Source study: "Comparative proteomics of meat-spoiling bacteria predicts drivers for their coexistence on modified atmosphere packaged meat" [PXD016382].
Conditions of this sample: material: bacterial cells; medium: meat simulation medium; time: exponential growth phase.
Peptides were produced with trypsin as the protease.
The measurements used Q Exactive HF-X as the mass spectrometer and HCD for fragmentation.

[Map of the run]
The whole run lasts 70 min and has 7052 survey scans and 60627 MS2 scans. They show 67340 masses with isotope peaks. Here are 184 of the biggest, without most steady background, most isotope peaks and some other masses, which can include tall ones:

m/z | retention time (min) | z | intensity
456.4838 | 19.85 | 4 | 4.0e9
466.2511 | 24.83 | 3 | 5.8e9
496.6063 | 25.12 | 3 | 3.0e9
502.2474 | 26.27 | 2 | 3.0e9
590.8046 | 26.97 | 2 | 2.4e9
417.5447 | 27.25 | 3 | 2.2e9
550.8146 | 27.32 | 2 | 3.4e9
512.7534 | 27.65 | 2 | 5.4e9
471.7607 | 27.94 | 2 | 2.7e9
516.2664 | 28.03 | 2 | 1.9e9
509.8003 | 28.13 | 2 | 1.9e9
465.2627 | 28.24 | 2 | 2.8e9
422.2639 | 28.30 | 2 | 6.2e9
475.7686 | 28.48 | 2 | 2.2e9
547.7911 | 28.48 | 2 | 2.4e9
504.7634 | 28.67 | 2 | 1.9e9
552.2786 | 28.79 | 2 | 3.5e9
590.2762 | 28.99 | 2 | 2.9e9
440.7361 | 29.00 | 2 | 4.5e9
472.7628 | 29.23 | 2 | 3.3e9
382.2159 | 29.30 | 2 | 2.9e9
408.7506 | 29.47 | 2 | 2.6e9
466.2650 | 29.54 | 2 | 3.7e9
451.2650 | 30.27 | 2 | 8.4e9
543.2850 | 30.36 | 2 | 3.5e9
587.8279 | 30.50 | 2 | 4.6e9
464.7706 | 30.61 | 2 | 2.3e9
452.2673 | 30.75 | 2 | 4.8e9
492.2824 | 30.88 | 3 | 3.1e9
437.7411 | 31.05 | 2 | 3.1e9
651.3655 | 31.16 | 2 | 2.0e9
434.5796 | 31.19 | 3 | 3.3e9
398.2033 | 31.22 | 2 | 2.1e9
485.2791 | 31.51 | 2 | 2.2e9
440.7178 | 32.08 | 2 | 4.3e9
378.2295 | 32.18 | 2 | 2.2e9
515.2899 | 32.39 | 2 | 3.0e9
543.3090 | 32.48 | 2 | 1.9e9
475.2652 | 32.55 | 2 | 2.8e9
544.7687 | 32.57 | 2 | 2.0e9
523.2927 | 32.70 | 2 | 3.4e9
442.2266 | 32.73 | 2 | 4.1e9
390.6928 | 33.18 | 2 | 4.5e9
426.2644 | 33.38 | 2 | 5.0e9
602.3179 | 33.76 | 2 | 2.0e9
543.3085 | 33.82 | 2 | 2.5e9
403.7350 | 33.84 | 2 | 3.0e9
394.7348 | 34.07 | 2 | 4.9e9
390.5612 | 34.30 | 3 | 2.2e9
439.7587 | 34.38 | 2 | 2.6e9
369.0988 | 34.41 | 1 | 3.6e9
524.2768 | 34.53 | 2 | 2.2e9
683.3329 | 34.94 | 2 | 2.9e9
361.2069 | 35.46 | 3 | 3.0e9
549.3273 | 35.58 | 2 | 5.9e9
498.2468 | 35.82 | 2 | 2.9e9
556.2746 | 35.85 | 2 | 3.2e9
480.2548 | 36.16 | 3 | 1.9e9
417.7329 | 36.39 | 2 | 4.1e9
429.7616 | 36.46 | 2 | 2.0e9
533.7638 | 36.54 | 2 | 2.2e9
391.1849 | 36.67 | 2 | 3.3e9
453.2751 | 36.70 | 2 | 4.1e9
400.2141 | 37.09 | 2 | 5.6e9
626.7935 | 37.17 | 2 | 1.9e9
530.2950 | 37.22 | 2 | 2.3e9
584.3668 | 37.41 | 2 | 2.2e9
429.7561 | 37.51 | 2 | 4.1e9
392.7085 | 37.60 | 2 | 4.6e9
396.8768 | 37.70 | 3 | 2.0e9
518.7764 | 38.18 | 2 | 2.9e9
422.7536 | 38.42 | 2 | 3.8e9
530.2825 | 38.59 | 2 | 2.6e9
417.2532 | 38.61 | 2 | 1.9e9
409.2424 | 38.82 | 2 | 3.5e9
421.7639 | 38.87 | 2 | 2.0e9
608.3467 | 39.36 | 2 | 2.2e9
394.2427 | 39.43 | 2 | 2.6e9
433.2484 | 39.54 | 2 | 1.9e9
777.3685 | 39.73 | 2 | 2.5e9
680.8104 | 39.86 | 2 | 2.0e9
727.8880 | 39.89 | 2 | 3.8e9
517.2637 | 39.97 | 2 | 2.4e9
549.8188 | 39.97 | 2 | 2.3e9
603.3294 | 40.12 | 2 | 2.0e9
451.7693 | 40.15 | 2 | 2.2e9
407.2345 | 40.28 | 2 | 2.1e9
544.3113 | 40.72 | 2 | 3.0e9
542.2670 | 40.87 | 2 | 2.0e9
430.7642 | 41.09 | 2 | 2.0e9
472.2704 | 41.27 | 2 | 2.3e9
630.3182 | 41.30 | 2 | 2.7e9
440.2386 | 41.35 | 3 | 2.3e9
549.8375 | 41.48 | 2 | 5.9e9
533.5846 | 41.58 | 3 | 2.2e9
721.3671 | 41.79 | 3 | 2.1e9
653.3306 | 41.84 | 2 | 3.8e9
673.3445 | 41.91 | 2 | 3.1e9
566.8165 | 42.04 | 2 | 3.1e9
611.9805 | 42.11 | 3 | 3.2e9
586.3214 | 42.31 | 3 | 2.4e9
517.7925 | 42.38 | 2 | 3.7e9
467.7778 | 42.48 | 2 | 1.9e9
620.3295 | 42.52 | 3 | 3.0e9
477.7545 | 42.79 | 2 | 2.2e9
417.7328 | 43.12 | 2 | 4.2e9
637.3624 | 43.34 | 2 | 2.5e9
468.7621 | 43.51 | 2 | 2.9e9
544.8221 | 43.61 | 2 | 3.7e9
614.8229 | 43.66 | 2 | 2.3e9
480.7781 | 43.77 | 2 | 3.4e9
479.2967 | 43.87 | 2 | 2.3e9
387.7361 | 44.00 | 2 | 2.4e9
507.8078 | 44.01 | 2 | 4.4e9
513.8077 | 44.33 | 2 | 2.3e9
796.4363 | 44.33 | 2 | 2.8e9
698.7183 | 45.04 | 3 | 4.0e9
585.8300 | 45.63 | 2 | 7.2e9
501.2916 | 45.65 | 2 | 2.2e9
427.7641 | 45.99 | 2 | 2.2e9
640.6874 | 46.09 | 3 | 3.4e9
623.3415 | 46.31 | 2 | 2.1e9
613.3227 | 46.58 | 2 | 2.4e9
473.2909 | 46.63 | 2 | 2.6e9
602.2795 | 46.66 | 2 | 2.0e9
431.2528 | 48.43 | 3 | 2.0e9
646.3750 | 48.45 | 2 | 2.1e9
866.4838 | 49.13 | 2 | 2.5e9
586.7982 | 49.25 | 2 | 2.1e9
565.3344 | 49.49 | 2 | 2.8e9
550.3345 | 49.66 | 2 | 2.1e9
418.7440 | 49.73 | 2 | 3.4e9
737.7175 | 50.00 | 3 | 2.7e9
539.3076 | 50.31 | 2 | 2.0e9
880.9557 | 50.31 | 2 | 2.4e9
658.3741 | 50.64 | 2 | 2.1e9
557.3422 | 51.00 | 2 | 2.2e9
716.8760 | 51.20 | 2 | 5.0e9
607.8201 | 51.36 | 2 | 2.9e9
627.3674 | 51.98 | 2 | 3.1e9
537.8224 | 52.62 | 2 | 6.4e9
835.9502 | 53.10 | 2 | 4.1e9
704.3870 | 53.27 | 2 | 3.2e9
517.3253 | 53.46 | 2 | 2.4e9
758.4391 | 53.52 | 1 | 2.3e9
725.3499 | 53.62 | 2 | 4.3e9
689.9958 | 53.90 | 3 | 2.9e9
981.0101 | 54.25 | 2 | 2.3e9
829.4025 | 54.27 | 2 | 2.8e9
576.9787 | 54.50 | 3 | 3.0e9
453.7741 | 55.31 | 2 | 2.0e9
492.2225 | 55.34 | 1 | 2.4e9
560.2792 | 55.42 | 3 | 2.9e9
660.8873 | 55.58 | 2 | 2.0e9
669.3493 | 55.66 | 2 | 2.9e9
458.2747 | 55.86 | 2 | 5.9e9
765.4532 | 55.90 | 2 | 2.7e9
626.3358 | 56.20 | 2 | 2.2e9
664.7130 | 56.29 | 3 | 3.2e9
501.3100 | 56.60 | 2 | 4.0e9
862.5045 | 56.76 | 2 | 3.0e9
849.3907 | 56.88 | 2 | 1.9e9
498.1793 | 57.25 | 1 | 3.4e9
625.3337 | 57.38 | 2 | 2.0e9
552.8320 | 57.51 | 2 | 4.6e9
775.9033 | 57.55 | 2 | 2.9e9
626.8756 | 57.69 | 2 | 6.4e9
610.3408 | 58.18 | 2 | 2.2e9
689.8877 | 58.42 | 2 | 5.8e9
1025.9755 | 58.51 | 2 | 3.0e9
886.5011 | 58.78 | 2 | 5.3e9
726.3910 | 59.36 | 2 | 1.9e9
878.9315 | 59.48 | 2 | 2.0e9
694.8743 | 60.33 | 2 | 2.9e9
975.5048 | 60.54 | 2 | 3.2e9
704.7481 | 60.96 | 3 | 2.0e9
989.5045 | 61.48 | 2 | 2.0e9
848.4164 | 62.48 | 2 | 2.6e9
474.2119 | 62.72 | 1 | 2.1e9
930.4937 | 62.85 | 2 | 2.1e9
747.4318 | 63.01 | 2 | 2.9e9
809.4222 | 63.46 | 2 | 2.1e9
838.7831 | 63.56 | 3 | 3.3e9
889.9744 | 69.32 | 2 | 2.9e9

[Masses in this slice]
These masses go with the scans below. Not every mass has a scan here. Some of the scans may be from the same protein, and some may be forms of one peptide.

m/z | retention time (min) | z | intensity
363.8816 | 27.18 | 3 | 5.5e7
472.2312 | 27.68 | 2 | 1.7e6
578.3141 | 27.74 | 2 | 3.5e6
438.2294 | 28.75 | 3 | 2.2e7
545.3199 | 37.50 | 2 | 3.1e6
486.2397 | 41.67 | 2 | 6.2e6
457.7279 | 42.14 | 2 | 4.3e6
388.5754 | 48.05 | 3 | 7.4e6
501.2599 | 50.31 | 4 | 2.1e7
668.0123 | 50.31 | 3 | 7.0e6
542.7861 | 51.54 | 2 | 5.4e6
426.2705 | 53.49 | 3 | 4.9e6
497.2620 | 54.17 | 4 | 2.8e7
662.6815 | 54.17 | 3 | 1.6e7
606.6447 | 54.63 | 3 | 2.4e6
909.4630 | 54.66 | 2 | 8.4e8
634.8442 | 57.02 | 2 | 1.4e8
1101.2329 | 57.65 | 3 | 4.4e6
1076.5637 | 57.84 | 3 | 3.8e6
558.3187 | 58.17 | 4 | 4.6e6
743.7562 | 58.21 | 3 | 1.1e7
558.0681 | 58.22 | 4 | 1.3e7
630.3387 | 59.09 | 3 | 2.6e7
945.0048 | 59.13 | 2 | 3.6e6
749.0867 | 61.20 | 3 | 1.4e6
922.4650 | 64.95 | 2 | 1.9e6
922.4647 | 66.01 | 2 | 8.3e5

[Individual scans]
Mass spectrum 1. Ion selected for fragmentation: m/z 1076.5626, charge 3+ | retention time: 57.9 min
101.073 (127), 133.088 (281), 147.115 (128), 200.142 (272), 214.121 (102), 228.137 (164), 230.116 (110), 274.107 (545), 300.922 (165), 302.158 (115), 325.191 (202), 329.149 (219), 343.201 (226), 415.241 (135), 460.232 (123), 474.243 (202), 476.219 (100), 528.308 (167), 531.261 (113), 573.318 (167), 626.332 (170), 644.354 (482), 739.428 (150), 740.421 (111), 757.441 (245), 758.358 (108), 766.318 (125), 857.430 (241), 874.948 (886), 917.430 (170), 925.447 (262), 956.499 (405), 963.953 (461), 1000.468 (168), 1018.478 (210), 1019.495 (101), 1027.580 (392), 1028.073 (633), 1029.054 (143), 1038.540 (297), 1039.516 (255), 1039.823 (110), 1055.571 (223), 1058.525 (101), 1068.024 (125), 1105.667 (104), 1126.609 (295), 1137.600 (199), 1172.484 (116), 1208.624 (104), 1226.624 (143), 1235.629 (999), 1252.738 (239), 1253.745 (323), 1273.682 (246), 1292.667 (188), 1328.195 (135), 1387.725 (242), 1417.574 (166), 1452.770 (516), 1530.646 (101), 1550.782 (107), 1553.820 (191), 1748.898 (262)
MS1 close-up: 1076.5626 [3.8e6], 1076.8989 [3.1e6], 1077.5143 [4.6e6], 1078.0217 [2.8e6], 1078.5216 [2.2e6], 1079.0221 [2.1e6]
Hits: {"LTQMVAIPTTSGTGSEVTPFAVITDDQ[Ammonia-loss]THVK": 0.30}
Source protein: Aldehyde-alcohol dehydrogenase (adhE, A0ABS7V234), if the peptide is right
Annotated peaks:
- imm Q, 101.07
- y1, 147.12
- b3-H2O, 325.19
- b3, 343.20
- b4, 474.24
- b5, 573.32
- b6-H2O, 626.33
- b6, 644.35
- b7-H2O, 739.43
- b7-NH3, 740.42
- b7, 757.44
- y9, 1039.52
- b11-NH3, 1126.61
- y25++, 1292.67
- y26++, 1328.20

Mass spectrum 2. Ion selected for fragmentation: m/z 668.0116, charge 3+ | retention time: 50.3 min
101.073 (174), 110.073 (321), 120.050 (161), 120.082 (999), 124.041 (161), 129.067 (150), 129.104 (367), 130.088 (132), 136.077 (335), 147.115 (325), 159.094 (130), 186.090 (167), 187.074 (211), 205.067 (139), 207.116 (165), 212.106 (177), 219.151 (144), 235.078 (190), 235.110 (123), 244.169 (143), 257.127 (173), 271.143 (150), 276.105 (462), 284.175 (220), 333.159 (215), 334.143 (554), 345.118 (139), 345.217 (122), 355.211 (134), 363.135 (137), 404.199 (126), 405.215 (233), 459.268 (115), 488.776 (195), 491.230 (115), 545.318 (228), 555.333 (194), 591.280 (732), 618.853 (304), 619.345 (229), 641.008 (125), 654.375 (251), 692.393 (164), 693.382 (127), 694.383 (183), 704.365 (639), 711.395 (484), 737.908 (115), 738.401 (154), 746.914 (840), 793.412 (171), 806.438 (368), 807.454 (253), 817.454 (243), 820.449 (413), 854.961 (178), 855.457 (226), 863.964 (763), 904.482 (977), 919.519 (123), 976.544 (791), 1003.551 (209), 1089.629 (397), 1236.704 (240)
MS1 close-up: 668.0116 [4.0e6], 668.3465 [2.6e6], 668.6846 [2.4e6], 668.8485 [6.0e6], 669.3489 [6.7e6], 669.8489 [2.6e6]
Hits: {"AGM[Oxidation]SFANAFLGINHSLAHK": 0.99}
Source protein: Aldehyde-alcohol dehydrogenase (adhE, A0ABS7V234)
Annotated peaks:
- a2, 101.07
- imm H, 110.07
- imm F, 120.08
- b2, 129.07
- y1-H2O, 129.10
- y1-NH3, 130.09
- y1, 147.12
- AN internal, 186.09
- GM[Oxidation] internal, 205.07
- SF-CO internal, 207.12
- b3-CH4SO, 212.11
- M[Oxidation]S internal, 235.08
- SF internal, 235.11
- ANA internal, 257.13
- b3, 276.11
- y2, 284.18
- FAN internal, 333.16
- y3, 355.21
- b4, 363.14
- FANA internal, 404.20
- y9++, 488.78
- y10++, 545.32
- y5, 555.33
- y11++, 618.85
- y12++, 654.38
- y6, 692.39
- y13++, 711.40
- y14-H2O++, 737.91
- y14-NH3++, 738.40
- y14++, 746.91
- y7, 806.44
- y15++, 820.45
- y16-H2O++, 854.96
- y16-NH3++, 855.46
- y16++, 863.96
- y8, 919.52
- y9, 976.54
- y10, 1089.63
- y11, 1236.70

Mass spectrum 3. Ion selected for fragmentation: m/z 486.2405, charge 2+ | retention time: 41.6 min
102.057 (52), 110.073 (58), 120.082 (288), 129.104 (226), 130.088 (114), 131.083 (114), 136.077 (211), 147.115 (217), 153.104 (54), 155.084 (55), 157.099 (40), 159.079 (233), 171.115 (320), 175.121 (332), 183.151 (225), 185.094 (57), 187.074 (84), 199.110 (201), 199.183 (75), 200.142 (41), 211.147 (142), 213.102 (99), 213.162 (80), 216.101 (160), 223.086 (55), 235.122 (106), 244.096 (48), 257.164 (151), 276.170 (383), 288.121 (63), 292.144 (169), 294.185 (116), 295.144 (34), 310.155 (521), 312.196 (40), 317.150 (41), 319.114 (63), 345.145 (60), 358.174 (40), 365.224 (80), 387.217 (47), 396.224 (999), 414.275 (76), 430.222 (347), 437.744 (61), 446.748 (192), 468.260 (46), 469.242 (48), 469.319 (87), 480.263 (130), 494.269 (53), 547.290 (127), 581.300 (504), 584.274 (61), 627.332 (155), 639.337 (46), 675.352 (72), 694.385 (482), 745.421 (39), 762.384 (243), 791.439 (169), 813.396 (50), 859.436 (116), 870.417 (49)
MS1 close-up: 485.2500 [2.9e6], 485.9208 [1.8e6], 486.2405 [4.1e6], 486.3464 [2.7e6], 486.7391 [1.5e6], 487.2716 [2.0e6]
Hits: {"TGGEFGLPHG": 0.99}
Source protein: Aldehyde-alcohol dehydrogenase (adhE, A0ABS7V234)
Annotated peaks:
- imm E, 102.06
- imm H, 110.07
- imm F, 120.08
- a2, 131.08
- b2, 159.08
- y2, 213.10
- b3, 216.10
- y3-H2O, 292.14
- y3, 310.16
- a4, 317.15
- b4, 345.15
- y5, 480.26
- y6, 627.33
- y8, 813.40
- y9, 870.42

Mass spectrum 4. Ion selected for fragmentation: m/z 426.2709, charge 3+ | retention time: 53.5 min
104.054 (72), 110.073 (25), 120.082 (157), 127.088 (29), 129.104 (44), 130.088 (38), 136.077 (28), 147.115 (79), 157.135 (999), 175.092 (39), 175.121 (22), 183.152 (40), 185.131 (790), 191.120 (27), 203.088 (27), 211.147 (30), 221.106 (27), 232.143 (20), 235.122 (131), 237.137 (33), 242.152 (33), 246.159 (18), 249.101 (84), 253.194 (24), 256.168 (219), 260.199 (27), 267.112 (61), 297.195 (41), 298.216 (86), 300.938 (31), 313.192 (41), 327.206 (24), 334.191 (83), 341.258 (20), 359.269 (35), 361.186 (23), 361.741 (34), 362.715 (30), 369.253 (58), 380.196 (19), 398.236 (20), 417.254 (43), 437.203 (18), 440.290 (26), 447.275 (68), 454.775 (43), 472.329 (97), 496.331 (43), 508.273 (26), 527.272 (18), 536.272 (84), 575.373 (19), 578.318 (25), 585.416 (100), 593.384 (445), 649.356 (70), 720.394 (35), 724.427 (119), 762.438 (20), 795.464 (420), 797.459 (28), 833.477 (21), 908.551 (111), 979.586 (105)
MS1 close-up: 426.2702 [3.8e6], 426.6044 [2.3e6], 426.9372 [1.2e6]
Hits: {"LAIAIAMPHVIK": 0.99}
Source protein: Aldehyde-alcohol dehydrogenase (adhE, A0ABS7V234)
Annotated peaks:
- imm M, 104.05
- imm H, 110.07
- y1-H2O, 129.10
- y1-NH3, 130.09
- y1, 147.12
- a2, 157.14
- AM-CO internal, 175.09
- b2, 185.13
- AM internal, 203.09
- PH internal, 235.12
- HV internal, 237.14
- AIA internal, 256.17
- y2, 260.20
- y5++, 297.20
- b3, 298.22
- PHV internal, 334.19
- y3-H2O, 341.26
- y3, 359.27
- y6++, 362.72
- b4, 369.25
- y7++, 398.24
- AMPH internal, 437.20
- PHVI internal, 447.28
- y8++, 454.78
- y4, 496.33
- y5, 593.38
- y6, 724.43
- y7, 795.46
- y8, 908.55
- y9, 979.59

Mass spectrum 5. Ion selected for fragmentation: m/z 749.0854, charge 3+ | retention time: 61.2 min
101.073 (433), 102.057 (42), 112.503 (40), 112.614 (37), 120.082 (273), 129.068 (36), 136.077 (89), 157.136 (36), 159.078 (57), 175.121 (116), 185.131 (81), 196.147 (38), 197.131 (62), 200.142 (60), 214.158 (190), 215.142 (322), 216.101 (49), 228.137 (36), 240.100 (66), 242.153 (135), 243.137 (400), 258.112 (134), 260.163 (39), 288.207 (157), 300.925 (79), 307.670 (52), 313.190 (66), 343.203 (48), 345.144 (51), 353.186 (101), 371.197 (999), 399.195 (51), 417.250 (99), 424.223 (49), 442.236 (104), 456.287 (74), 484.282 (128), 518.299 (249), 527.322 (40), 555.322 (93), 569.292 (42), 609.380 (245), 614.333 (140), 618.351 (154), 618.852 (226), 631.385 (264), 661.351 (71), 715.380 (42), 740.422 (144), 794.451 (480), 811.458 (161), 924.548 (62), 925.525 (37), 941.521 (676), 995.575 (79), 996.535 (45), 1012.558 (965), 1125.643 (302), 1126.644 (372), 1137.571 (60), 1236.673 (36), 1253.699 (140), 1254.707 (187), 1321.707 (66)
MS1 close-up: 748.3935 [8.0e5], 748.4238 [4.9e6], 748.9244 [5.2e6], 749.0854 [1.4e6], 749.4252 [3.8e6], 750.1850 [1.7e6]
Against scan 3, the neutral mass is about 1273.77 Da heavier. The peaks in common include that scan's b2, b3 and b4.
Hits: {"TGGEFGLPHGLAIAIAM[Oxidation]PHVIK": 0.85}
Source protein: Aldehyde-alcohol dehydrogenase (adhE, A0ABS7V234)
Annotated peaks:
- imm E, 102.06
- imm F, 120.08
- b2, 159.08
- b3, 216.10
- b4, 345.14
- b12++, 569.29
- b14++, 661.35
- y6, 740.42
- y7, 811.46
- y8, 924.55
- y9, 995.58
- b12, 1137.57
- b14, 1321.71
Looks chimeric with: LEQIAFYLTELR/2 at m/z 748.42, with y1 175.12, b2 243.14, y2 288.21, b3 371.20, y3 417.25, b4 484.28, y4 518.30, b5 555.32, y5 631.39, y6 794.45, y7 941.52, y8 1012.56, y9 1125.64, y10 1253.70

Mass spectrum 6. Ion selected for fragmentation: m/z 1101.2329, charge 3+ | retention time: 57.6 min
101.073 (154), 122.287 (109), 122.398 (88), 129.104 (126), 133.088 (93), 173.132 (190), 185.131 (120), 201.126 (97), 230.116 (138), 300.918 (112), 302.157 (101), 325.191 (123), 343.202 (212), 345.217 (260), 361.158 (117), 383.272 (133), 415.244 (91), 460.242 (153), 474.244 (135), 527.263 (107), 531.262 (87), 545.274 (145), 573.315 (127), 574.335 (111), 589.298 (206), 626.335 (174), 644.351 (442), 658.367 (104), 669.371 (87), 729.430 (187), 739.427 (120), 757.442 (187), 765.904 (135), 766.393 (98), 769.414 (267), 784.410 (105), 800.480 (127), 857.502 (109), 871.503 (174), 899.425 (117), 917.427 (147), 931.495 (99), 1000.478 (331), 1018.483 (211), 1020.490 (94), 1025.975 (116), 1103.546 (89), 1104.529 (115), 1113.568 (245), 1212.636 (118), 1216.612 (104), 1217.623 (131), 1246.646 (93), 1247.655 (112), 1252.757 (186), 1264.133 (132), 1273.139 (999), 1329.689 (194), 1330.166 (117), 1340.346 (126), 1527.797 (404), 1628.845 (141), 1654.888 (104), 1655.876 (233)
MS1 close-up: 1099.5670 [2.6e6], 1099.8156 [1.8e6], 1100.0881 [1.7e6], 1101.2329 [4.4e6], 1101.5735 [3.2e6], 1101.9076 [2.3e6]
Hits: {"LTQMVAIPTTSGTGSEVTPFAVITDDQTH[Carbamidomethyl]VK": 0.35}
Source protein: Aldehyde-alcohol dehydrogenase (adhE, A0ABS7V234), if the peptide is right
Annotated peaks:
- imm Q, 101.07
- y1-H2O, 129.10
- VT-CO internal, 173.13
- AI internal, 185.13
- VT internal, 201.13
- TQ internal, 230.12
- MVA internal, 302.16
- b3-H2O, 325.19
- b3, 343.20
- TQM internal, 361.16
- MVAI internal, 415.24
- b4, 474.24
- b5, 573.32
- b6-H2O, 626.34
- b6, 644.35
- y5, 669.37
- b7-H2O, 739.43
- b7, 757.44
- y6-H2O, 766.39
- y6, 784.41
- y7, 899.43
- y8, 1000.48
- y9, 1113.57
- y10, 1212.64
- y24-H2O++, 1264.13
- y24++, 1273.14
- y25++, 1329.69
- y13, 1527.80
- y14, 1628.85

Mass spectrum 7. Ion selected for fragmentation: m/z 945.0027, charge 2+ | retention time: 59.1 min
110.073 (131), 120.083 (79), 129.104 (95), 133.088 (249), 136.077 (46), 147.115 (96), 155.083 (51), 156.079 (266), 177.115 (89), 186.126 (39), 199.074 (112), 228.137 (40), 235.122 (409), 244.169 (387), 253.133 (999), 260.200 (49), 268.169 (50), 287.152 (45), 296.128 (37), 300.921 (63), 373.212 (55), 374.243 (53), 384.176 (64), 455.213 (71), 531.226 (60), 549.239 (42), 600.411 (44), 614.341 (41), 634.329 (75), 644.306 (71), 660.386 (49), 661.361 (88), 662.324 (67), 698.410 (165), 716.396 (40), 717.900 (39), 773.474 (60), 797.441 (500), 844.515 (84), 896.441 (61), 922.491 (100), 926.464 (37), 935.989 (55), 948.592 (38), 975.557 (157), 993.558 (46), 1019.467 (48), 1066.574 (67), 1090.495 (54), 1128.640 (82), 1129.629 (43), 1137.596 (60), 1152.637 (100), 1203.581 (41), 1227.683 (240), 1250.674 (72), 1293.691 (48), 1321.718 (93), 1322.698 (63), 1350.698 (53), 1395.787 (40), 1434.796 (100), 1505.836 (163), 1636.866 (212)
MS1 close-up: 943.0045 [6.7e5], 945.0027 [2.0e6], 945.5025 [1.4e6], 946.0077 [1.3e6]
Against scan 5, this peptide measures about 356.24 Da lighter. Shared peaks include scan 5's b12, b14 and b14++. Moved by the same mass: that scan's y6 to 384.18 (y3 here), y7 to 455.21 (y4 here).
Hits: {"TGGEFGLPHGLAIAIAMPH": 0.99}
Source protein: Aldehyde-alcohol dehydrogenase (adhE, A0ABS7V234)
Annotated peaks:
- imm H, 110.07
- imm F, 120.08
- y1, 156.08
- y2-H2O, 235.12
- y2, 253.13
- GLP internal, 268.17
- y3, 384.18
- y4, 455.21
- b6-H2O, 531.23
- b6, 549.24
- y12++, 614.34
- a7, 634.33
- b7-H2O, 644.31
- b14++, 661.36
- b7, 662.32
- b15++, 717.90
- b9, 896.44
- p-H2O++, 935.99
- y10, 993.56
- b12, 1137.60
- y12, 1227.68
- b13, 1250.67
- b14, 1321.72
- b15, 1434.80
- b16, 1505.84
- b17, 1636.87

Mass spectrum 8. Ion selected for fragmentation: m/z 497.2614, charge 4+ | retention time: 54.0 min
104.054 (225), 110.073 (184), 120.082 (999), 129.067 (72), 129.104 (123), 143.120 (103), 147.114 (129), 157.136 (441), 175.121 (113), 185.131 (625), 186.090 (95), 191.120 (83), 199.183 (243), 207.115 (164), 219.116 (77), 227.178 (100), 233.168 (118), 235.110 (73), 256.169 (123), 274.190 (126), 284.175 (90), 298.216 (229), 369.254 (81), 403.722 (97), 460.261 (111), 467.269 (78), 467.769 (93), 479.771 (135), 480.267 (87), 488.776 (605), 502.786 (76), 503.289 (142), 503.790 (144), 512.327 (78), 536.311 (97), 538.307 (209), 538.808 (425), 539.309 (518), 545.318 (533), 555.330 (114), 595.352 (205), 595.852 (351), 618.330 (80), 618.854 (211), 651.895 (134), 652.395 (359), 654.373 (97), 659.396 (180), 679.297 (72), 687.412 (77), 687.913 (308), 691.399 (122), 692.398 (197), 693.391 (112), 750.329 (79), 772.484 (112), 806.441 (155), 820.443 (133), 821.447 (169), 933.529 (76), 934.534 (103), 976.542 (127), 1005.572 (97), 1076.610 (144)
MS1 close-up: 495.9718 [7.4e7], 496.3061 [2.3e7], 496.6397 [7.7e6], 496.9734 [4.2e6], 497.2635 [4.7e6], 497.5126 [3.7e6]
Compared with scan 2, the neutral mass is about 16.00 Da lighter. The peaks in common include that scan's y6, y7, y9, y9++, y10++, y11++, y12++ and y15++.
Hits: {"AGMSFANAFLGINHSLAHK": 0.99}
Source protein: Aldehyde-alcohol dehydrogenase (adhE, A0ABS7V234)
Annotated peaks:
- imm M, 104.05
- imm H, 110.07
- imm F, 120.08
- b2, 129.07
- y1-H2O, 129.10
- y1, 147.11
- y2, 284.18
- y7++, 403.72
- y8++, 460.26
- y9-H2O++, 479.77
- y9-NH3++, 480.27
- y9++, 488.78
- y10-H2O++, 536.31
- y5-NH3, 538.31
- y10++, 545.32
- y5, 555.33
- y11++, 618.85
- y12++, 654.37
- b7, 679.30
- y6, 692.40
- b8, 750.33
- y7, 806.44
- y15++, 820.44
- y9, 976.54

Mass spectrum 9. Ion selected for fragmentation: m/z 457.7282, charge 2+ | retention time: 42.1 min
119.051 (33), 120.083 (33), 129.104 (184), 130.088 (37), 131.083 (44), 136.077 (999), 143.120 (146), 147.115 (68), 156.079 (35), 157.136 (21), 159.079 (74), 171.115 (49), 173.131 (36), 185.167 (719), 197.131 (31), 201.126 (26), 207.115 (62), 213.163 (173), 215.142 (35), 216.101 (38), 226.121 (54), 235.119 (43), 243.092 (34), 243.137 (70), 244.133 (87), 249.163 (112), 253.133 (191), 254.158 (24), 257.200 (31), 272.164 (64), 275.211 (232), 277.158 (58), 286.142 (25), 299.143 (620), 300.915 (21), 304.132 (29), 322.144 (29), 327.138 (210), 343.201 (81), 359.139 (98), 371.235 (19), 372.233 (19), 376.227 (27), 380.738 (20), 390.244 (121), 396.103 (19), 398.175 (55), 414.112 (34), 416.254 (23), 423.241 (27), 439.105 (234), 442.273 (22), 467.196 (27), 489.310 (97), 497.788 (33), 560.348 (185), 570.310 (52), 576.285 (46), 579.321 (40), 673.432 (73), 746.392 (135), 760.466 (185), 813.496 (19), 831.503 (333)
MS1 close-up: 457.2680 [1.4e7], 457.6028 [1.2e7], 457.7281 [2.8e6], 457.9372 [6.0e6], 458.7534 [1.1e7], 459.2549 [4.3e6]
Relative to scan 3, this peptide measures about 57.02 Da lighter. Shared peaks include scan 3's b2 and b3. Shifted by that mass: that scan's y2 to 156.08 (y1 here), y3 to 253.13 (y2 here), y5 to 423.24 (y4 here), y6 to 570.31 (y5 here).
Hits: {"TGGEFGLPH": 0.80}
Source protein: Aldehyde-alcohol dehydrogenase (adhE, A0ABS7V234), if the peptide is right
Annotated peaks:
- imm F, 120.08
- a2, 131.08
- y1, 156.08
- b2, 159.08
- b3, 216.10
- y2, 253.13
- b4-H2O, 327.14
- y4, 423.24
- y5, 570.31

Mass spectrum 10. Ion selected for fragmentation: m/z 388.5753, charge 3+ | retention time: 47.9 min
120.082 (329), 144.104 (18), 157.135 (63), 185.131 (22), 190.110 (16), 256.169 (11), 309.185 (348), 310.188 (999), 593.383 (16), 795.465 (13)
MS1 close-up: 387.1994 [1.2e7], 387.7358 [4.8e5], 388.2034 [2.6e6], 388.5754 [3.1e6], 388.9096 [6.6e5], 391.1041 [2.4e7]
Relative to scan 4, the neutral mass is about 113.09 Da lighter. Recurring here: that scan's y5 and y7. Moved by the same mass: that scan's b3 to 185.13 (b2 here), b4 to 256.17 (b3 here).
Hits: {"AIAIAMPHVIK": 0.80}
Source protein: Aldehyde-alcohol dehydrogenase (adhE, A0ABS7V234), if the peptide is right
Annotated peaks:
- a2, 157.14
- b2, 185.13
- b3, 256.17
- y5, 593.38
- y7, 795.47

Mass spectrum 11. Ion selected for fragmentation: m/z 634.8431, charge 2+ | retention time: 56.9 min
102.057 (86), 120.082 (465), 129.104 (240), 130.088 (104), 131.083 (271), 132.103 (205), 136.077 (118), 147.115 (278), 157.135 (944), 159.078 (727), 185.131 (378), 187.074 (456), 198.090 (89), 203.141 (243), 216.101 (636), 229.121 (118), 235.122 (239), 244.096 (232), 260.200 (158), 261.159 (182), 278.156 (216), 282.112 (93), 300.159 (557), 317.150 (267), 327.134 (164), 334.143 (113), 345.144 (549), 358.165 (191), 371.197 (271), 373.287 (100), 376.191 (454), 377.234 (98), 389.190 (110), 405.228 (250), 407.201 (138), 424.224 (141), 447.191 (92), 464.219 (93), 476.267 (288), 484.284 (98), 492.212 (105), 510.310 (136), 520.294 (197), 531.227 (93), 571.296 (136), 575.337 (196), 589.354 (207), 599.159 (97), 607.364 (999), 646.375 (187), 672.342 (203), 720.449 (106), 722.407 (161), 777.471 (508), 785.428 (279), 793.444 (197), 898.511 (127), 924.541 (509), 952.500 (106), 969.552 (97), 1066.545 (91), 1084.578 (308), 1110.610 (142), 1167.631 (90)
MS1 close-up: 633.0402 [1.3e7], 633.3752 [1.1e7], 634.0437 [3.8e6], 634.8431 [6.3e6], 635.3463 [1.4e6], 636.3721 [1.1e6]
Against scan 3, this peptide measures about 297.21 Da heavier. Shared peaks include scan 3's b2, b3 and b4. Moved by the same mass: scan 3's y2 to 510.31 (y5 here), y3 to 607.36 (y6 here), y5 to 777.47 (y8 here), y6 to 924.54 (y9 here), y8 to 1110.61 (y11 here).
Hits: {"TGGEFGLPHGLAI": 0.99}
Source protein: Aldehyde-alcohol dehydrogenase (adhE, A0ABS7V234)
Annotated peaks:
- imm E, 102.06
- imm F, 120.08
- a2, 131.08
- y1, 132.10
- b2, 159.08
- y2-H2O, 185.13
- b3-H2O, 198.09
- y2, 203.14
- b3, 216.10
- GGE internal, 244.10
- a4, 317.15
- b4-H2O, 327.13
- GEF internal, 334.14
- b4, 345.14
- GLPH internal, 405.23
- a5, 464.22
- PHGLA internal, 476.27
- b5, 492.21
- y5, 510.31
- b6-H2O, 531.23
- y6, 607.36
- y7, 720.45
- y8, 777.47
- y9, 924.54
- b11, 1066.55
- y11, 1110.61
- y12, 1167.63

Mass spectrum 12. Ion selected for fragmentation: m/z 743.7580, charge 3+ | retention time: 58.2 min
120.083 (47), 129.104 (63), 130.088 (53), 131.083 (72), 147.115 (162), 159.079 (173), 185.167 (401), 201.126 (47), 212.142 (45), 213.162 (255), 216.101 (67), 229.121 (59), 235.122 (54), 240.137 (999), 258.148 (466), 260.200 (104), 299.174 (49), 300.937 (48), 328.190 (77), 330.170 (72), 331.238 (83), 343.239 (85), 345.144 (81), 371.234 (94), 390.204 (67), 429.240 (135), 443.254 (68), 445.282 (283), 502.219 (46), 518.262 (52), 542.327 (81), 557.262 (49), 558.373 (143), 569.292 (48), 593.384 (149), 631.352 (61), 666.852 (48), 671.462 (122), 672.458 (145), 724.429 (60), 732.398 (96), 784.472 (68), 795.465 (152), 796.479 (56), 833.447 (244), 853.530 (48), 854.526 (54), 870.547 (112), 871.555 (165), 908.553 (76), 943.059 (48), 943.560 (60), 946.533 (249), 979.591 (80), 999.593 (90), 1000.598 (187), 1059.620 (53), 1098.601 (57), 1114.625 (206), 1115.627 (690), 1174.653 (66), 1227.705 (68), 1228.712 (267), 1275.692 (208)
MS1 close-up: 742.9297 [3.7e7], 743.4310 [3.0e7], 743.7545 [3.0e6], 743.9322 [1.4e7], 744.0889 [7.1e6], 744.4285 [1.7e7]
Compared with scan 5, the neutral mass is about 15.98 Da lighter. Recurring here: scan 5's b2, b3, b4 and b12++. Moved by the same mass: scan 5's y6 to 724.43, y7 to 795.47, y8 to 908.55, y9 to 979.59.
Hits: {"TGGEFGLPHGLAIAIAMPHVIK": 0.99}
Source protein: Aldehyde-alcohol dehydrogenase (adhE, A0ABS7V234)
Annotated peaks:
- imm F, 120.08
- y1-H2O, 129.10
- y1-NH3, 130.09
- a2, 131.08
- y1, 147.12
- b2, 159.08
- b3, 216.10
- y2, 260.20
- b4, 345.14
- b12++, 569.29
- y5, 593.38
- y6, 724.43
- y15++, 784.47
- y7, 795.47
- y8, 908.55
- y18++, 943.06
- y18++ isotope, 943.56
- y9, 979.59
Looks chimeric with: LVTDILTTLQADGK/2 at m/z 744.43, with b2 213.16, y4 390.20, b4 429.24, y5 518.26, b5 542.33, y6 631.35, y7 732.40, y8 833.45, y9 946.53, y10 1059.62, y11 1174.65, y12 1275.69

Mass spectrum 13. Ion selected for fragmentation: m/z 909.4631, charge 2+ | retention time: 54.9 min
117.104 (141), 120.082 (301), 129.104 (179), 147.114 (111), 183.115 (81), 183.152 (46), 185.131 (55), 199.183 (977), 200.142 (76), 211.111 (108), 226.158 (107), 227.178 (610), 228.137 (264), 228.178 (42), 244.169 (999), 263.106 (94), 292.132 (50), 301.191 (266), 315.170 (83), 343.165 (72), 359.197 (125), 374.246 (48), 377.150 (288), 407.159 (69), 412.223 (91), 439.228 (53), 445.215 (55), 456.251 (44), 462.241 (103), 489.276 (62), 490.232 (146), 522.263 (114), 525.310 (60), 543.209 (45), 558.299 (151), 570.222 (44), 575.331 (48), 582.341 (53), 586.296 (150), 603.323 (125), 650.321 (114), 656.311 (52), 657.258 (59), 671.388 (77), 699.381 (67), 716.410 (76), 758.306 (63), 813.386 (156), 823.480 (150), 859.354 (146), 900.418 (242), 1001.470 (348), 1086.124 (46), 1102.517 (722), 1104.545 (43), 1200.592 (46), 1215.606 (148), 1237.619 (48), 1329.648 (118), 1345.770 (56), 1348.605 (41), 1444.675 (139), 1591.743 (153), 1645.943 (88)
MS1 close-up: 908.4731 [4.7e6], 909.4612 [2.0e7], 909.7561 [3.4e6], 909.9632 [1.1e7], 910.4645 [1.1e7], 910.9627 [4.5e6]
Hits: {"LIFDNLTTSYQYDPK": 0.99}
Source protein: Aldehyde-alcohol dehydrogenase (adhE, A0ABS7V234)
Annotated peaks:
- imm F, 120.08
- y1-H2O, 129.10
- y1, 147.11
- a2, 199.18
- NL-CO internal, 200.14
- y2-H2O, 226.16
- b2, 227.18
- NL internal, 228.14
- y2, 244.17
- FD internal, 263.11
- YQ internal, 292.13
- DNL internal, 343.17
- y3, 359.20
- b3, 374.25
- FDN internal, 377.15
- QYD internal, 407.16
- b4, 489.28
- IFDN internal, 490.23
- y4, 522.26
- YQYD internal, 570.22
- b5-NH3, 586.30
- b5, 603.32
- y5, 650.32
- b6-NH3, 699.38
- b6, 716.41
- y6, 813.39
- y7, 900.42
- y8, 1001.47
- y9, 1102.52
- y10, 1215.61
- y11, 1329.65
- y12, 1444.68
- y13, 1591.74

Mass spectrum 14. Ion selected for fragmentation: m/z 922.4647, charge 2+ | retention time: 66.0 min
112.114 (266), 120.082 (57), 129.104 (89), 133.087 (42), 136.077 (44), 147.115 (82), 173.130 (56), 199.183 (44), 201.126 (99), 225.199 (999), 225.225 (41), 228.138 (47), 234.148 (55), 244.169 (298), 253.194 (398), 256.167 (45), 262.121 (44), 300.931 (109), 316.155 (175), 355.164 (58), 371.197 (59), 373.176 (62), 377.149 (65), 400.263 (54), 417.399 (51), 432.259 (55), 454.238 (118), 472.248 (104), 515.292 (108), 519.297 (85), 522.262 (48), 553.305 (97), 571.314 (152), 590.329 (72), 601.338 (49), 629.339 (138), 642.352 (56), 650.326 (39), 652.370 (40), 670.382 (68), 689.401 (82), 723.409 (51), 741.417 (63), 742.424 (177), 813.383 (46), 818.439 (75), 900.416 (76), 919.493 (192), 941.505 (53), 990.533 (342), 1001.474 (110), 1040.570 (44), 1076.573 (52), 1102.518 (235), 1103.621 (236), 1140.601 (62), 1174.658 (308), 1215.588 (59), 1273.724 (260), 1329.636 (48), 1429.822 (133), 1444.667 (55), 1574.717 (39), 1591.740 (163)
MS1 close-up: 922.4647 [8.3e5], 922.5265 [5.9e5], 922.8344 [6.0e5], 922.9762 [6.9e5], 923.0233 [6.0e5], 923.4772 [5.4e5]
Relative to scan 13, the neutral mass is about 26.00 Da heavier. Shared peaks include scan 13's y6, y7, y8, y9, y10, y11, y12 and y13. Moved by the same mass: scan 13's b4 to 515.29, b5 to 629.34, b6 to 742.42.
Hits: {"[Delta:H(2)C(2)]-LIFDNLTTSYQYDPK": 0.85}
Source protein: Aldehyde-alcohol dehydrogenase (adhE, A0ABS7V234)
Annotated peaks:
- a1, 112.11
- imm F, 120.08
- y1-H2O, 129.10
- imm Y, 136.08
- y1, 147.12
- a2, 225.20
- NL internal, 228.14
- y2, 244.17
- b2, 253.19
- FDN internal, 377.15
- b3, 400.26
- b4, 515.29
- y4, 522.26
- a5, 601.34
- b5, 629.34
- y5, 650.33
- b6, 742.42
- y6, 813.38
- y7, 900.42
- y8, 1001.47
- y9, 1102.52
- y10, 1215.59
- y11, 1329.64
- y12, 1444.67
- y13-NH3, 1574.72
- y13, 1591.74

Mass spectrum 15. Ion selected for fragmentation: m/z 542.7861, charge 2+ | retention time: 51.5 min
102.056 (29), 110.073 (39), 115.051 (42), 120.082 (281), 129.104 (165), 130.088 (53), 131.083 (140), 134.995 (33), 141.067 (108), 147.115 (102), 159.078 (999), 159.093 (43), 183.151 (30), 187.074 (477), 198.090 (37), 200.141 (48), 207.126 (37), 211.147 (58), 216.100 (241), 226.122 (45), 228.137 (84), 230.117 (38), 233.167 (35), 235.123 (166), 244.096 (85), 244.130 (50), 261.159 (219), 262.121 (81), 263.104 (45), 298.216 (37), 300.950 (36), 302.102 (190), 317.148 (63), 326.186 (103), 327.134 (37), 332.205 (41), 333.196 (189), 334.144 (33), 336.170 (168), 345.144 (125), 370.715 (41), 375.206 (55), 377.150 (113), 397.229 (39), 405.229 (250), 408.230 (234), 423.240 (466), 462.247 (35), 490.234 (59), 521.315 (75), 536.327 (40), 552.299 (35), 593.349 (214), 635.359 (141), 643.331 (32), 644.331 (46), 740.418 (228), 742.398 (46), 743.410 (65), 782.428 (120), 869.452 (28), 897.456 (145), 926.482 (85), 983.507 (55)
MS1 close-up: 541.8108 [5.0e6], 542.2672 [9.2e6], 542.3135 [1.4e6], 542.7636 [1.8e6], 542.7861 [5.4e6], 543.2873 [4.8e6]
Compared with scan 3, the neutral mass is about 113.09 Da heavier. Shared peaks include scan 3's b2, b3 and b4. Moved by the same mass: that scan's y2 to 326.19 (y3 here), y3 to 423.24 (y4 here), y5 to 593.35 (y6 here), y6 to 740.42 (y7 here), y8 to 926.48 (y9 here).
Hits: {"TGGEFGLPHGL": 0.90}
Source protein: Aldehyde-alcohol dehydrogenase (adhE, A0ABS7V234)
Annotated peaks:
- imm E, 102.06
- imm H, 110.07
- GG internal, 115.05
- imm F, 120.08
- a2, 131.08
- b2-H2O, 141.07
- b2, 159.08
- LP-CO internal, 183.15
- GE internal, 187.07
- b3-H2O, 198.09
- PH-CO internal, 207.13
- LP internal, 211.15
- b3, 216.10
- PH internal, 235.12
- GGE internal, 244.10
- a4, 317.15
- y3, 326.19
- b4-H2O, 327.13
- GEF internal, 334.14
- b4, 345.14
- y7++, 370.72
- y4-H2O, 405.23
- y4, 423.24
- y5, 536.33
- y6, 593.35
- y7, 740.42
- y9, 926.48
- y10, 983.51

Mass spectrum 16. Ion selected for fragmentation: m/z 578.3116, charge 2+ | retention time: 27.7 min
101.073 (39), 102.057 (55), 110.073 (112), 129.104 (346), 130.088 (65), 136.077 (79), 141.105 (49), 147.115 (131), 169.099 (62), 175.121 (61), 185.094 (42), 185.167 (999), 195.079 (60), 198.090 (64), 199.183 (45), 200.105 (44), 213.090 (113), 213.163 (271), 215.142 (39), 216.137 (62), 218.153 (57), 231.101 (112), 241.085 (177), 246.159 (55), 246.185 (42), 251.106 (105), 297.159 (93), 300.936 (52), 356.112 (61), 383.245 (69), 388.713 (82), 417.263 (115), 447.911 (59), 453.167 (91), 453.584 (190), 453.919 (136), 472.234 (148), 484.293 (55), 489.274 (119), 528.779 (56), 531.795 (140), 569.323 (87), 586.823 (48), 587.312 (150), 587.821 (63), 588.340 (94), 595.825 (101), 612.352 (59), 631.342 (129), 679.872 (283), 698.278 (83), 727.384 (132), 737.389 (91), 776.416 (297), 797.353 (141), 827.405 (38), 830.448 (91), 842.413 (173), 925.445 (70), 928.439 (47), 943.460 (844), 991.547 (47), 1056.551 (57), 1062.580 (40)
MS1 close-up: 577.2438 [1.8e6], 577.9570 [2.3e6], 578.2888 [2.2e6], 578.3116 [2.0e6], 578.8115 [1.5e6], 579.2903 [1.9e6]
Hits: {"VITDDQTHVK": 0.99}
Source protein: Aldehyde-alcohol dehydrogenase (adhE, A0ABS7V234)
Annotated peaks:
- imm Q, 101.07
- imm H, 110.07
- y1-H2O, 129.10
- y1-NH3, 130.09
- y1, 147.12
- a2, 185.17
- b2, 213.16
- IT internal, 215.14
- y2, 246.19
- y3, 383.25
- y8++, 472.23
- y4, 484.29
- y9++, 528.78
- y5, 612.35
- y6, 727.38
- y7, 842.41
- y8-H2O, 925.45
- y8, 943.46
- y9, 1056.55

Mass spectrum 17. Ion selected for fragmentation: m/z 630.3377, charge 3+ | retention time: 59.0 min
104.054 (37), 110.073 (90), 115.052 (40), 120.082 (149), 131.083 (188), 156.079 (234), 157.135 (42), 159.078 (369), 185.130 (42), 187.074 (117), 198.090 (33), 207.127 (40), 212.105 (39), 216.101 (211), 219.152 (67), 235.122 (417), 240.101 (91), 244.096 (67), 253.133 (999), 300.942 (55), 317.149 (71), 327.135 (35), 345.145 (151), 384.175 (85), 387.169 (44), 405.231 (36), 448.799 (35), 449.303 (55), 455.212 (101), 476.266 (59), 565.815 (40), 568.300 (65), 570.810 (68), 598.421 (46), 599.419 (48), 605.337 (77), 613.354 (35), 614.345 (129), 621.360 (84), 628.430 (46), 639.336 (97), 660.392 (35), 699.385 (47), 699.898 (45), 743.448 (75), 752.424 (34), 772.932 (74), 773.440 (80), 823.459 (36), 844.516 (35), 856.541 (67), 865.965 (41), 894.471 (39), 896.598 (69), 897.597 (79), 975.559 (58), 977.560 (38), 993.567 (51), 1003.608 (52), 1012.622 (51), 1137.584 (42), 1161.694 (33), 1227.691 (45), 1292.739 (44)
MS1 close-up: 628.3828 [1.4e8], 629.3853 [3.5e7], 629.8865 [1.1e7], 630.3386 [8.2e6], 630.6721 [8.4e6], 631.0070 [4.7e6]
Same neutral mass as scan 7, at another charge and at about the same time. Recurring here: that scan's b12, y1, y2, y3, y4, y10, y12 and y12++.
Hits: {"TGGEFGLPHGLAIAIAMPH": 0.99}
Source protein: Aldehyde-alcohol dehydrogenase (adhE, A0ABS7V234)
Annotated peaks:
- imm M, 104.05
- imm H, 110.07
- GG internal, 115.05
- imm F, 120.08
- a2, 131.08
- y1, 156.08
- LA-CO internal, 157.14
- b2, 159.08
- LA internal, 185.13
- GE internal, 187.07
- b3-H2O, 198.09
- b3, 216.10
- y2-H2O, 235.12
- GGE internal, 244.10
- y2, 253.13
- a4, 317.15
- b4-H2O, 327.14
- b4, 345.15
- y3, 384.18
- GLPH internal, 405.23
- y4, 455.21
- PHGLA internal, 476.27
- y11++, 565.82
- y5, 568.30
- y12++, 614.35
- y6, 639.34
- y7, 752.42
- y15++, 772.93
- y15++ isotope, 773.44
- y8, 823.46
- y17++, 865.97
- y18++, 894.47
- y10, 993.57
- b12, 1137.58
- y12, 1227.69

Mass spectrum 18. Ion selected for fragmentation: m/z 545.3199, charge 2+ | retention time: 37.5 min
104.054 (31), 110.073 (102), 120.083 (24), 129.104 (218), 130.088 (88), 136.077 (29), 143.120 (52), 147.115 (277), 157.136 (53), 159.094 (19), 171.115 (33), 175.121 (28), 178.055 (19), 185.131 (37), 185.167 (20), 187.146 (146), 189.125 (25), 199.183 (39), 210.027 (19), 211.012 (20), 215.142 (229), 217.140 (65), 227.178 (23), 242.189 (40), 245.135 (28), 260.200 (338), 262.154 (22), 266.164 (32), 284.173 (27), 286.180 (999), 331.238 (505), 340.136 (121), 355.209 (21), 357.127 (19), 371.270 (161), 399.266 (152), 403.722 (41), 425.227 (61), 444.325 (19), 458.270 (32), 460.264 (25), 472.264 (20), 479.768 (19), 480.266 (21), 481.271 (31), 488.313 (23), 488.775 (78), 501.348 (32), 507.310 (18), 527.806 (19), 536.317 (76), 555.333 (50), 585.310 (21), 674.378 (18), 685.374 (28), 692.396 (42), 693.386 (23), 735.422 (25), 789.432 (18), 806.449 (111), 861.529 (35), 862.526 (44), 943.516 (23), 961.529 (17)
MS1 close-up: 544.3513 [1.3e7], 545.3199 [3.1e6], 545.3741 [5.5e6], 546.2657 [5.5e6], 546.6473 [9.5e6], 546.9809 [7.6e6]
Against scan 8, the neutral mass is about 896.39 Da lighter. Recurring here: that scan's y1, y2, y5, y6, y7++, y8++ and y9++.
Hits: {"LGINHSLAHK": 0.90, "LGINHSIAHK": 0.05}
The I/L forms fit the peaks equally well.
Source protein: Aldehyde-alcohol dehydrogenase (adhE, A0ABS7V234)
Annotated peaks for the leading candidate:
- imm H, 110.07
- y1-H2O, 129.10
- y1-NH3, 130.09
- a2, 143.12
- y1, 147.12
- b2, 171.12
- y2-H2O, 266.16
- y2, 284.17
- y3, 355.21
- y7++, 403.72
- y8++, 460.26
- b9++, 472.26
- y9-H2O++, 479.77
- y9-NH3++, 480.27
- y9++, 488.78
- p-H2O++, 536.32
- y5, 555.33
- y6-H2O, 674.38
- y6, 692.40
- b7, 735.42
- b8-NH3, 789.43
- b8, 806.45
- b9, 943.52

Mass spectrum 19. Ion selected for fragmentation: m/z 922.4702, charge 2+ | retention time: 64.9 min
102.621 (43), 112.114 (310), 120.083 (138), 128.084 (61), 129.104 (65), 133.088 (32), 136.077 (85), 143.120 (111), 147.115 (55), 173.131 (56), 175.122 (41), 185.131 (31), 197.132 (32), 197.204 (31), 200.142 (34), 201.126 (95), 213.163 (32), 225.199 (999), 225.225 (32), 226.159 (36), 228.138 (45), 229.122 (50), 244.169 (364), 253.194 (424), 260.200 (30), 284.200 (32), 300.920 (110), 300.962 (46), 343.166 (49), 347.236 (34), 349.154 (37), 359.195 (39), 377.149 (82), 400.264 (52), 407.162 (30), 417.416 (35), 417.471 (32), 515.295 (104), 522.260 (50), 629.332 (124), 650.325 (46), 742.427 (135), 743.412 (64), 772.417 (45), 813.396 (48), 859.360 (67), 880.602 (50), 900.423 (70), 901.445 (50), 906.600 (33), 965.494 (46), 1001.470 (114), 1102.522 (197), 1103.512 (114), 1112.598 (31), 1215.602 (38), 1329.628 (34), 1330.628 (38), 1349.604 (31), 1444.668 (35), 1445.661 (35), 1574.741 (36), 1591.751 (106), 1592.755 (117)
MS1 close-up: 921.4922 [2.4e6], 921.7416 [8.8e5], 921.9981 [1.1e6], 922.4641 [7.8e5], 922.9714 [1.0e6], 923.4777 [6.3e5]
Same precursor as scan 14. Shared peaks include that scan's y6, y7, y8, y9, y10, y11, y12 and y13.
Hits: {"[Delta:H(2)C(2)]-LIFDNLTTSYQYDPK": 0.90}
Source protein: Aldehyde-alcohol dehydrogenase (adhE, A0ABS7V234)
Annotated peaks:
- a1, 112.11
- imm F, 120.08
- y1-H2O, 129.10
- imm Y, 136.08
- y1, 147.12
- NL-CO internal, 200.14
- a2, 225.20
- y2-H2O, 226.16
- NL internal, 228.14
- y2, 244.17
- b2, 253.19
- DNL internal, 343.17
- y3, 359.20
- FDN internal, 377.15
- b3, 400.26
- QYD internal, 407.16
- b4, 515.30
- y4, 522.26
- b5, 629.33
- y5, 650.33
- b6, 742.43
- y6, 813.40
- y7, 900.42
- y8, 1001.47
- y9, 1102.52
- y10, 1215.60
- y11, 1329.63
- y11 isotope, 1330.63
- y12, 1444.67
- y12 isotope, 1445.66
- y13-NH3, 1574.74
- y13, 1591.75
- y13 isotope, 1592.76

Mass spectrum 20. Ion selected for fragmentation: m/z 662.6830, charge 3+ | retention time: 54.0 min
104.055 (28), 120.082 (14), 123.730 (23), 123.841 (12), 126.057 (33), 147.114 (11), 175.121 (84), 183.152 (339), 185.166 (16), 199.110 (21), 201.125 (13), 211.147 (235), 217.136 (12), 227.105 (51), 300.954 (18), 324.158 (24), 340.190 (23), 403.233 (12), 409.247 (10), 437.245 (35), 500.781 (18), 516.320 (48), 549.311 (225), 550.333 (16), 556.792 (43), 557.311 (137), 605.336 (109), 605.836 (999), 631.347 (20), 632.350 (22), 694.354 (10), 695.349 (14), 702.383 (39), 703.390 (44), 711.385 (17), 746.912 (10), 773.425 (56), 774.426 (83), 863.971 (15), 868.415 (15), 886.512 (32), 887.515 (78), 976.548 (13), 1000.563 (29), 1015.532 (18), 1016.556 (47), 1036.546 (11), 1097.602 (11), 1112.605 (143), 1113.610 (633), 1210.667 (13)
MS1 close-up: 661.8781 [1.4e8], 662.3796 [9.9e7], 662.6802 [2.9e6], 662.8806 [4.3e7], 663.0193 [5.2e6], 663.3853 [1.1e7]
Against scan 2, the neutral mass is about 15.99 Da lighter. The peaks in common include that scan's y1, y9, y13++, y14++ and y16++.
Hits: {"AGMSFANAFLGINHSLAHK": 0.65}
Source protein: Aldehyde-alcohol dehydrogenase (adhE, A0ABS7V234), if the peptide is right
Annotated peaks:
- imm M, 104.06
- imm F, 120.08
- y1, 147.11
- y13-H2O++, 702.38
- y13++, 711.39
- y14++, 746.91
- y16++, 863.97
- y9, 976.55

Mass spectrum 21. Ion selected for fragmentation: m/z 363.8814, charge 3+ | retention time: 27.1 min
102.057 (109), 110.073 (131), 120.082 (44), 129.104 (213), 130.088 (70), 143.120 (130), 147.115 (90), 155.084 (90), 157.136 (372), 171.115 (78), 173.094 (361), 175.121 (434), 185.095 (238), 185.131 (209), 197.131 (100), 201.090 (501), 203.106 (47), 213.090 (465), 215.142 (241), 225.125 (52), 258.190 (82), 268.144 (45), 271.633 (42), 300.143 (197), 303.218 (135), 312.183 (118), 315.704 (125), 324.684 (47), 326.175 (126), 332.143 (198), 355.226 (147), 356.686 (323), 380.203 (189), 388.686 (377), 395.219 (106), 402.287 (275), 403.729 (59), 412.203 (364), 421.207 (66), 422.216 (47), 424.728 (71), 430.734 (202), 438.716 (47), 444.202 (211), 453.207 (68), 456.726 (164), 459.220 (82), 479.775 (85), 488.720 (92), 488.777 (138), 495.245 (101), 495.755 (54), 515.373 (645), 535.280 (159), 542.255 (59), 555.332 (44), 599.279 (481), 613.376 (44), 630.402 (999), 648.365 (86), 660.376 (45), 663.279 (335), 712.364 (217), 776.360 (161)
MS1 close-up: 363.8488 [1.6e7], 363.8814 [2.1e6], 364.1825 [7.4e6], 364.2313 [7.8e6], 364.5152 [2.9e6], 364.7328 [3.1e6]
Same neutral mass as scan 18, in a different charge state, but 10 min earlier. The peaks in common include scan 18's b2, y1, y5 and y9++.
Hits: {"LGINHSLAHK": 0.65, "LGINHSIAHK": 0.05}
The I/L forms fit the peaks equally well.
Source protein: Aldehyde-alcohol dehydrogenase (adhE, A0ABS7V234), if the peptide is right
Annotated peaks for the leading candidate:
- imm H, 110.07
- y1-H2O, 129.10
- y1-NH3, 130.09
- a2, 143.12
- y1, 147.12
- b2, 171.12
- b8-NH3++, 395.22
- y9-H2O++, 479.78
- y9++, 488.78
- y5, 555.33

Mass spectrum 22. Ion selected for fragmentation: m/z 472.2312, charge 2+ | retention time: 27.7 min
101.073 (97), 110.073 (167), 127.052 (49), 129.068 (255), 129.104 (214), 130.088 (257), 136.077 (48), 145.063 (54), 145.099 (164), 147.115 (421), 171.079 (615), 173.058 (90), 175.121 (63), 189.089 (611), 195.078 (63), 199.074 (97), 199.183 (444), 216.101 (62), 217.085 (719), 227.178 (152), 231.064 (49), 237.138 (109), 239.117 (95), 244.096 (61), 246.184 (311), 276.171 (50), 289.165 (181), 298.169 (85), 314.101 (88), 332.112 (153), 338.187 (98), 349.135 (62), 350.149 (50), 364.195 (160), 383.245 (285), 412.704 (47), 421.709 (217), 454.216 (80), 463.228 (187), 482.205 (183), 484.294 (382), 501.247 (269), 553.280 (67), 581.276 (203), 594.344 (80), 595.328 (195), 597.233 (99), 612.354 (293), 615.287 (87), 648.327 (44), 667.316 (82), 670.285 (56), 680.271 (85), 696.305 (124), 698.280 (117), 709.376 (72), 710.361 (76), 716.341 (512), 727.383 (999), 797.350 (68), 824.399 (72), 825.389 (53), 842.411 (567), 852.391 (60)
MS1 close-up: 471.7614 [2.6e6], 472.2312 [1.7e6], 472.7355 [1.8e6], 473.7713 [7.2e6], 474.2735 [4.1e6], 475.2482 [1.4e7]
Against scan 16, the neutral mass is about 212.16 Da lighter. Shared peaks include that scan's y1, y2, y3, y4, y5, y6 and y7.
Hits: {"TDDQTHVK": 0.99}
Source protein: Aldehyde-alcohol dehydrogenase (adhE, A0ABS7V234)
Annotated peaks:
- imm Q, 101.07
- imm H, 110.07
- y1-H2O, 129.10
- y1-NH3, 130.09
- y1, 147.12
- a2, 189.09
- b2-H2O, 199.07
- DQ-CO internal, 216.10
- b2, 217.09
- DD internal, 231.06
- HV internal, 237.14
- TH internal, 239.12
- DQ internal, 244.10
- y2, 246.18
- y5-NH3++, 298.17
- b3-H2O, 314.10
- b3, 332.11
- THV internal, 338.19
- y6++, 364.20
- y3, 383.25
- y7-H2O++, 412.70
- y7++, 421.71
- p-H2O++, 463.23
- DQTH internal, 482.21
- y4, 484.29
- y5-H2O, 594.34
- y5-NH3, 595.33
- y5, 612.35
- a6, 670.29
- b6-H2O, 680.27
- b6, 698.28
- y6-H2O, 709.38
- y6-NH3, 710.36
- y6, 727.38
- b7, 797.35
- y7-H2O, 824.40
- y7-NH3, 825.39
- y7, 842.41

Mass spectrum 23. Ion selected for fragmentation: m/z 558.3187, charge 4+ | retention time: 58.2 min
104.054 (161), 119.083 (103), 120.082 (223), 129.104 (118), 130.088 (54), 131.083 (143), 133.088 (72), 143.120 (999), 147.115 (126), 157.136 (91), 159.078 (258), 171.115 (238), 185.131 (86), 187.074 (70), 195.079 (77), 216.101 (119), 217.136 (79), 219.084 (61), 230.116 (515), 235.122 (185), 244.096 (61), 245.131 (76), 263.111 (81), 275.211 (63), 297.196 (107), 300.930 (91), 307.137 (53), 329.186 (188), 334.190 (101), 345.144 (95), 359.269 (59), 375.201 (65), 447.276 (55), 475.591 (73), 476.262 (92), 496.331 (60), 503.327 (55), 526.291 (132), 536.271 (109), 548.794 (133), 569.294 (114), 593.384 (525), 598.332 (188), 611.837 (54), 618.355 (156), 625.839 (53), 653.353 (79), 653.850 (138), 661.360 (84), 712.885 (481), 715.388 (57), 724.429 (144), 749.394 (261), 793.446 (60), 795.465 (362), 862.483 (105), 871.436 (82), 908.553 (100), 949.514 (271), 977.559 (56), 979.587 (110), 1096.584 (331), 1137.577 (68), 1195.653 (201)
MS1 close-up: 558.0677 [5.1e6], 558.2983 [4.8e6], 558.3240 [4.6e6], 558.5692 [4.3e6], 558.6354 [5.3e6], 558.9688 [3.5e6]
Hits: {"TGGEFGLPHGLAIAIAMPHVIK as its M+1 isotope": 0.99}
Source protein: Aldehyde-alcohol dehydrogenase (adhE, A0ABS7V234)
Annotated peaks:
- imm M, 104.05
- imm F, 120.08
- y1-H2O, 129.10
- y1-NH3, 130.09
- a2, 131.08
- y1, 147.12
- b2, 159.08
- b3, 216.10
- GGE internal, 244.10
- y5++, 297.20
- PHV internal, 334.19
- b4, 345.14
- y3, 359.27
- PHVI internal, 447.28
- y4, 496.33
- b12++, 569.29
- y5, 593.38
- b13++, 625.84
- b14++, 661.36
- y6, 724.43
- y7, 795.47
- y8, 908.55
- y9, 979.59
- b12, 1137.58

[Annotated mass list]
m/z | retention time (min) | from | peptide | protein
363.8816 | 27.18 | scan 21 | LGINHSLAHK (uncertain) | adhE, if the peptide is right
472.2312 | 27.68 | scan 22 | TDDQTHVK | adhE
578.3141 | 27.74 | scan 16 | VITDDQTHVK | adhE
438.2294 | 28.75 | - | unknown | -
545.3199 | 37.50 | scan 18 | LGINHSLAHK | adhE
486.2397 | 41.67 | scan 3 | TGGEFGLPHG | adhE
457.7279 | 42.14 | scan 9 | TGGEFGLPH (uncertain) | adhE, if the peptide is right
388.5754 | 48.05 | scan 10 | AIAIAMPHVIK (uncertain) | adhE, if the peptide is right
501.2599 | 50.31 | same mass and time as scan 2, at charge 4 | AGM[Oxidation]SFANAFLGINHSLAHK | adhE
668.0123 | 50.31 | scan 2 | AGM[Oxidation]SFANAFLGINHSLAHK | adhE
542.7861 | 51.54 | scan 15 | TGGEFGLPHGL | adhE
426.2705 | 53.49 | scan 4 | LAIAIAMPHVIK | adhE
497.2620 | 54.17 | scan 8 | AGMSFANAFLGINHSLAHK | adhE
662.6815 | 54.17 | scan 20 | AGMSFANAFLGINHSLAHK (uncertain) | adhE, if the peptide is right
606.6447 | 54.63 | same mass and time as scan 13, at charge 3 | LIFDNLTTSYQYDPK | adhE
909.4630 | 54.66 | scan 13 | LIFDNLTTSYQYDPK | adhE
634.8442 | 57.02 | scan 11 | TGGEFGLPHGLAI | adhE
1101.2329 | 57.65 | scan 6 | LTQMVAIPTTSGTGSEVTPFAVITDDQTH[Carbamidomethyl]VK (only a guess) | adhE, if the peptide is right
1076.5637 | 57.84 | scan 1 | LTQMVAIPTTSGTGSEVTPFAVITDDQ[Ammonia-loss]THVK (only a guess) | adhE, if the peptide is right
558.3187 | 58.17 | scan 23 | TGGEFGLPHGLAIAIAMPHVIK as its M+1 isotope | adhE
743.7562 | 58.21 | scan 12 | TGGEFGLPHGLAIAIAMPHVIK | adhE
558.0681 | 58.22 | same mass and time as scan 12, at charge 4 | TGGEFGLPHGLAIAIAMPHVIK | adhE
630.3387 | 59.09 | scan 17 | TGGEFGLPHGLAIAIAMPH | adhE
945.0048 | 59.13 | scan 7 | TGGEFGLPHGLAIAIAMPH | adhE
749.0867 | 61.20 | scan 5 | TGGEFGLPHGLAIAIAM[Oxidation]PHVIK | adhE
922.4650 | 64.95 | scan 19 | [Delta:H(2)C(2)]-LIFDNLTTSYQYDPK | adhE
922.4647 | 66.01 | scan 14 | [Delta:H(2)C(2)]-LIFDNLTTSYQYDPK | adhE

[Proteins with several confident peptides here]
- Scans 2, 3, 4, 5, 7, 8, 11, 12, 13, 14, 15, 16, 17, 18, 19, 22 and 23: 11 peptides of Aldehyde-alcohol dehydrogenase (adhE, A0ABS7V234). These scans cover residues 645-654, 716-730 and 750-790 of its 900 residues. Scans 1, 6, 9, 10, 20 and 21 may belong here too.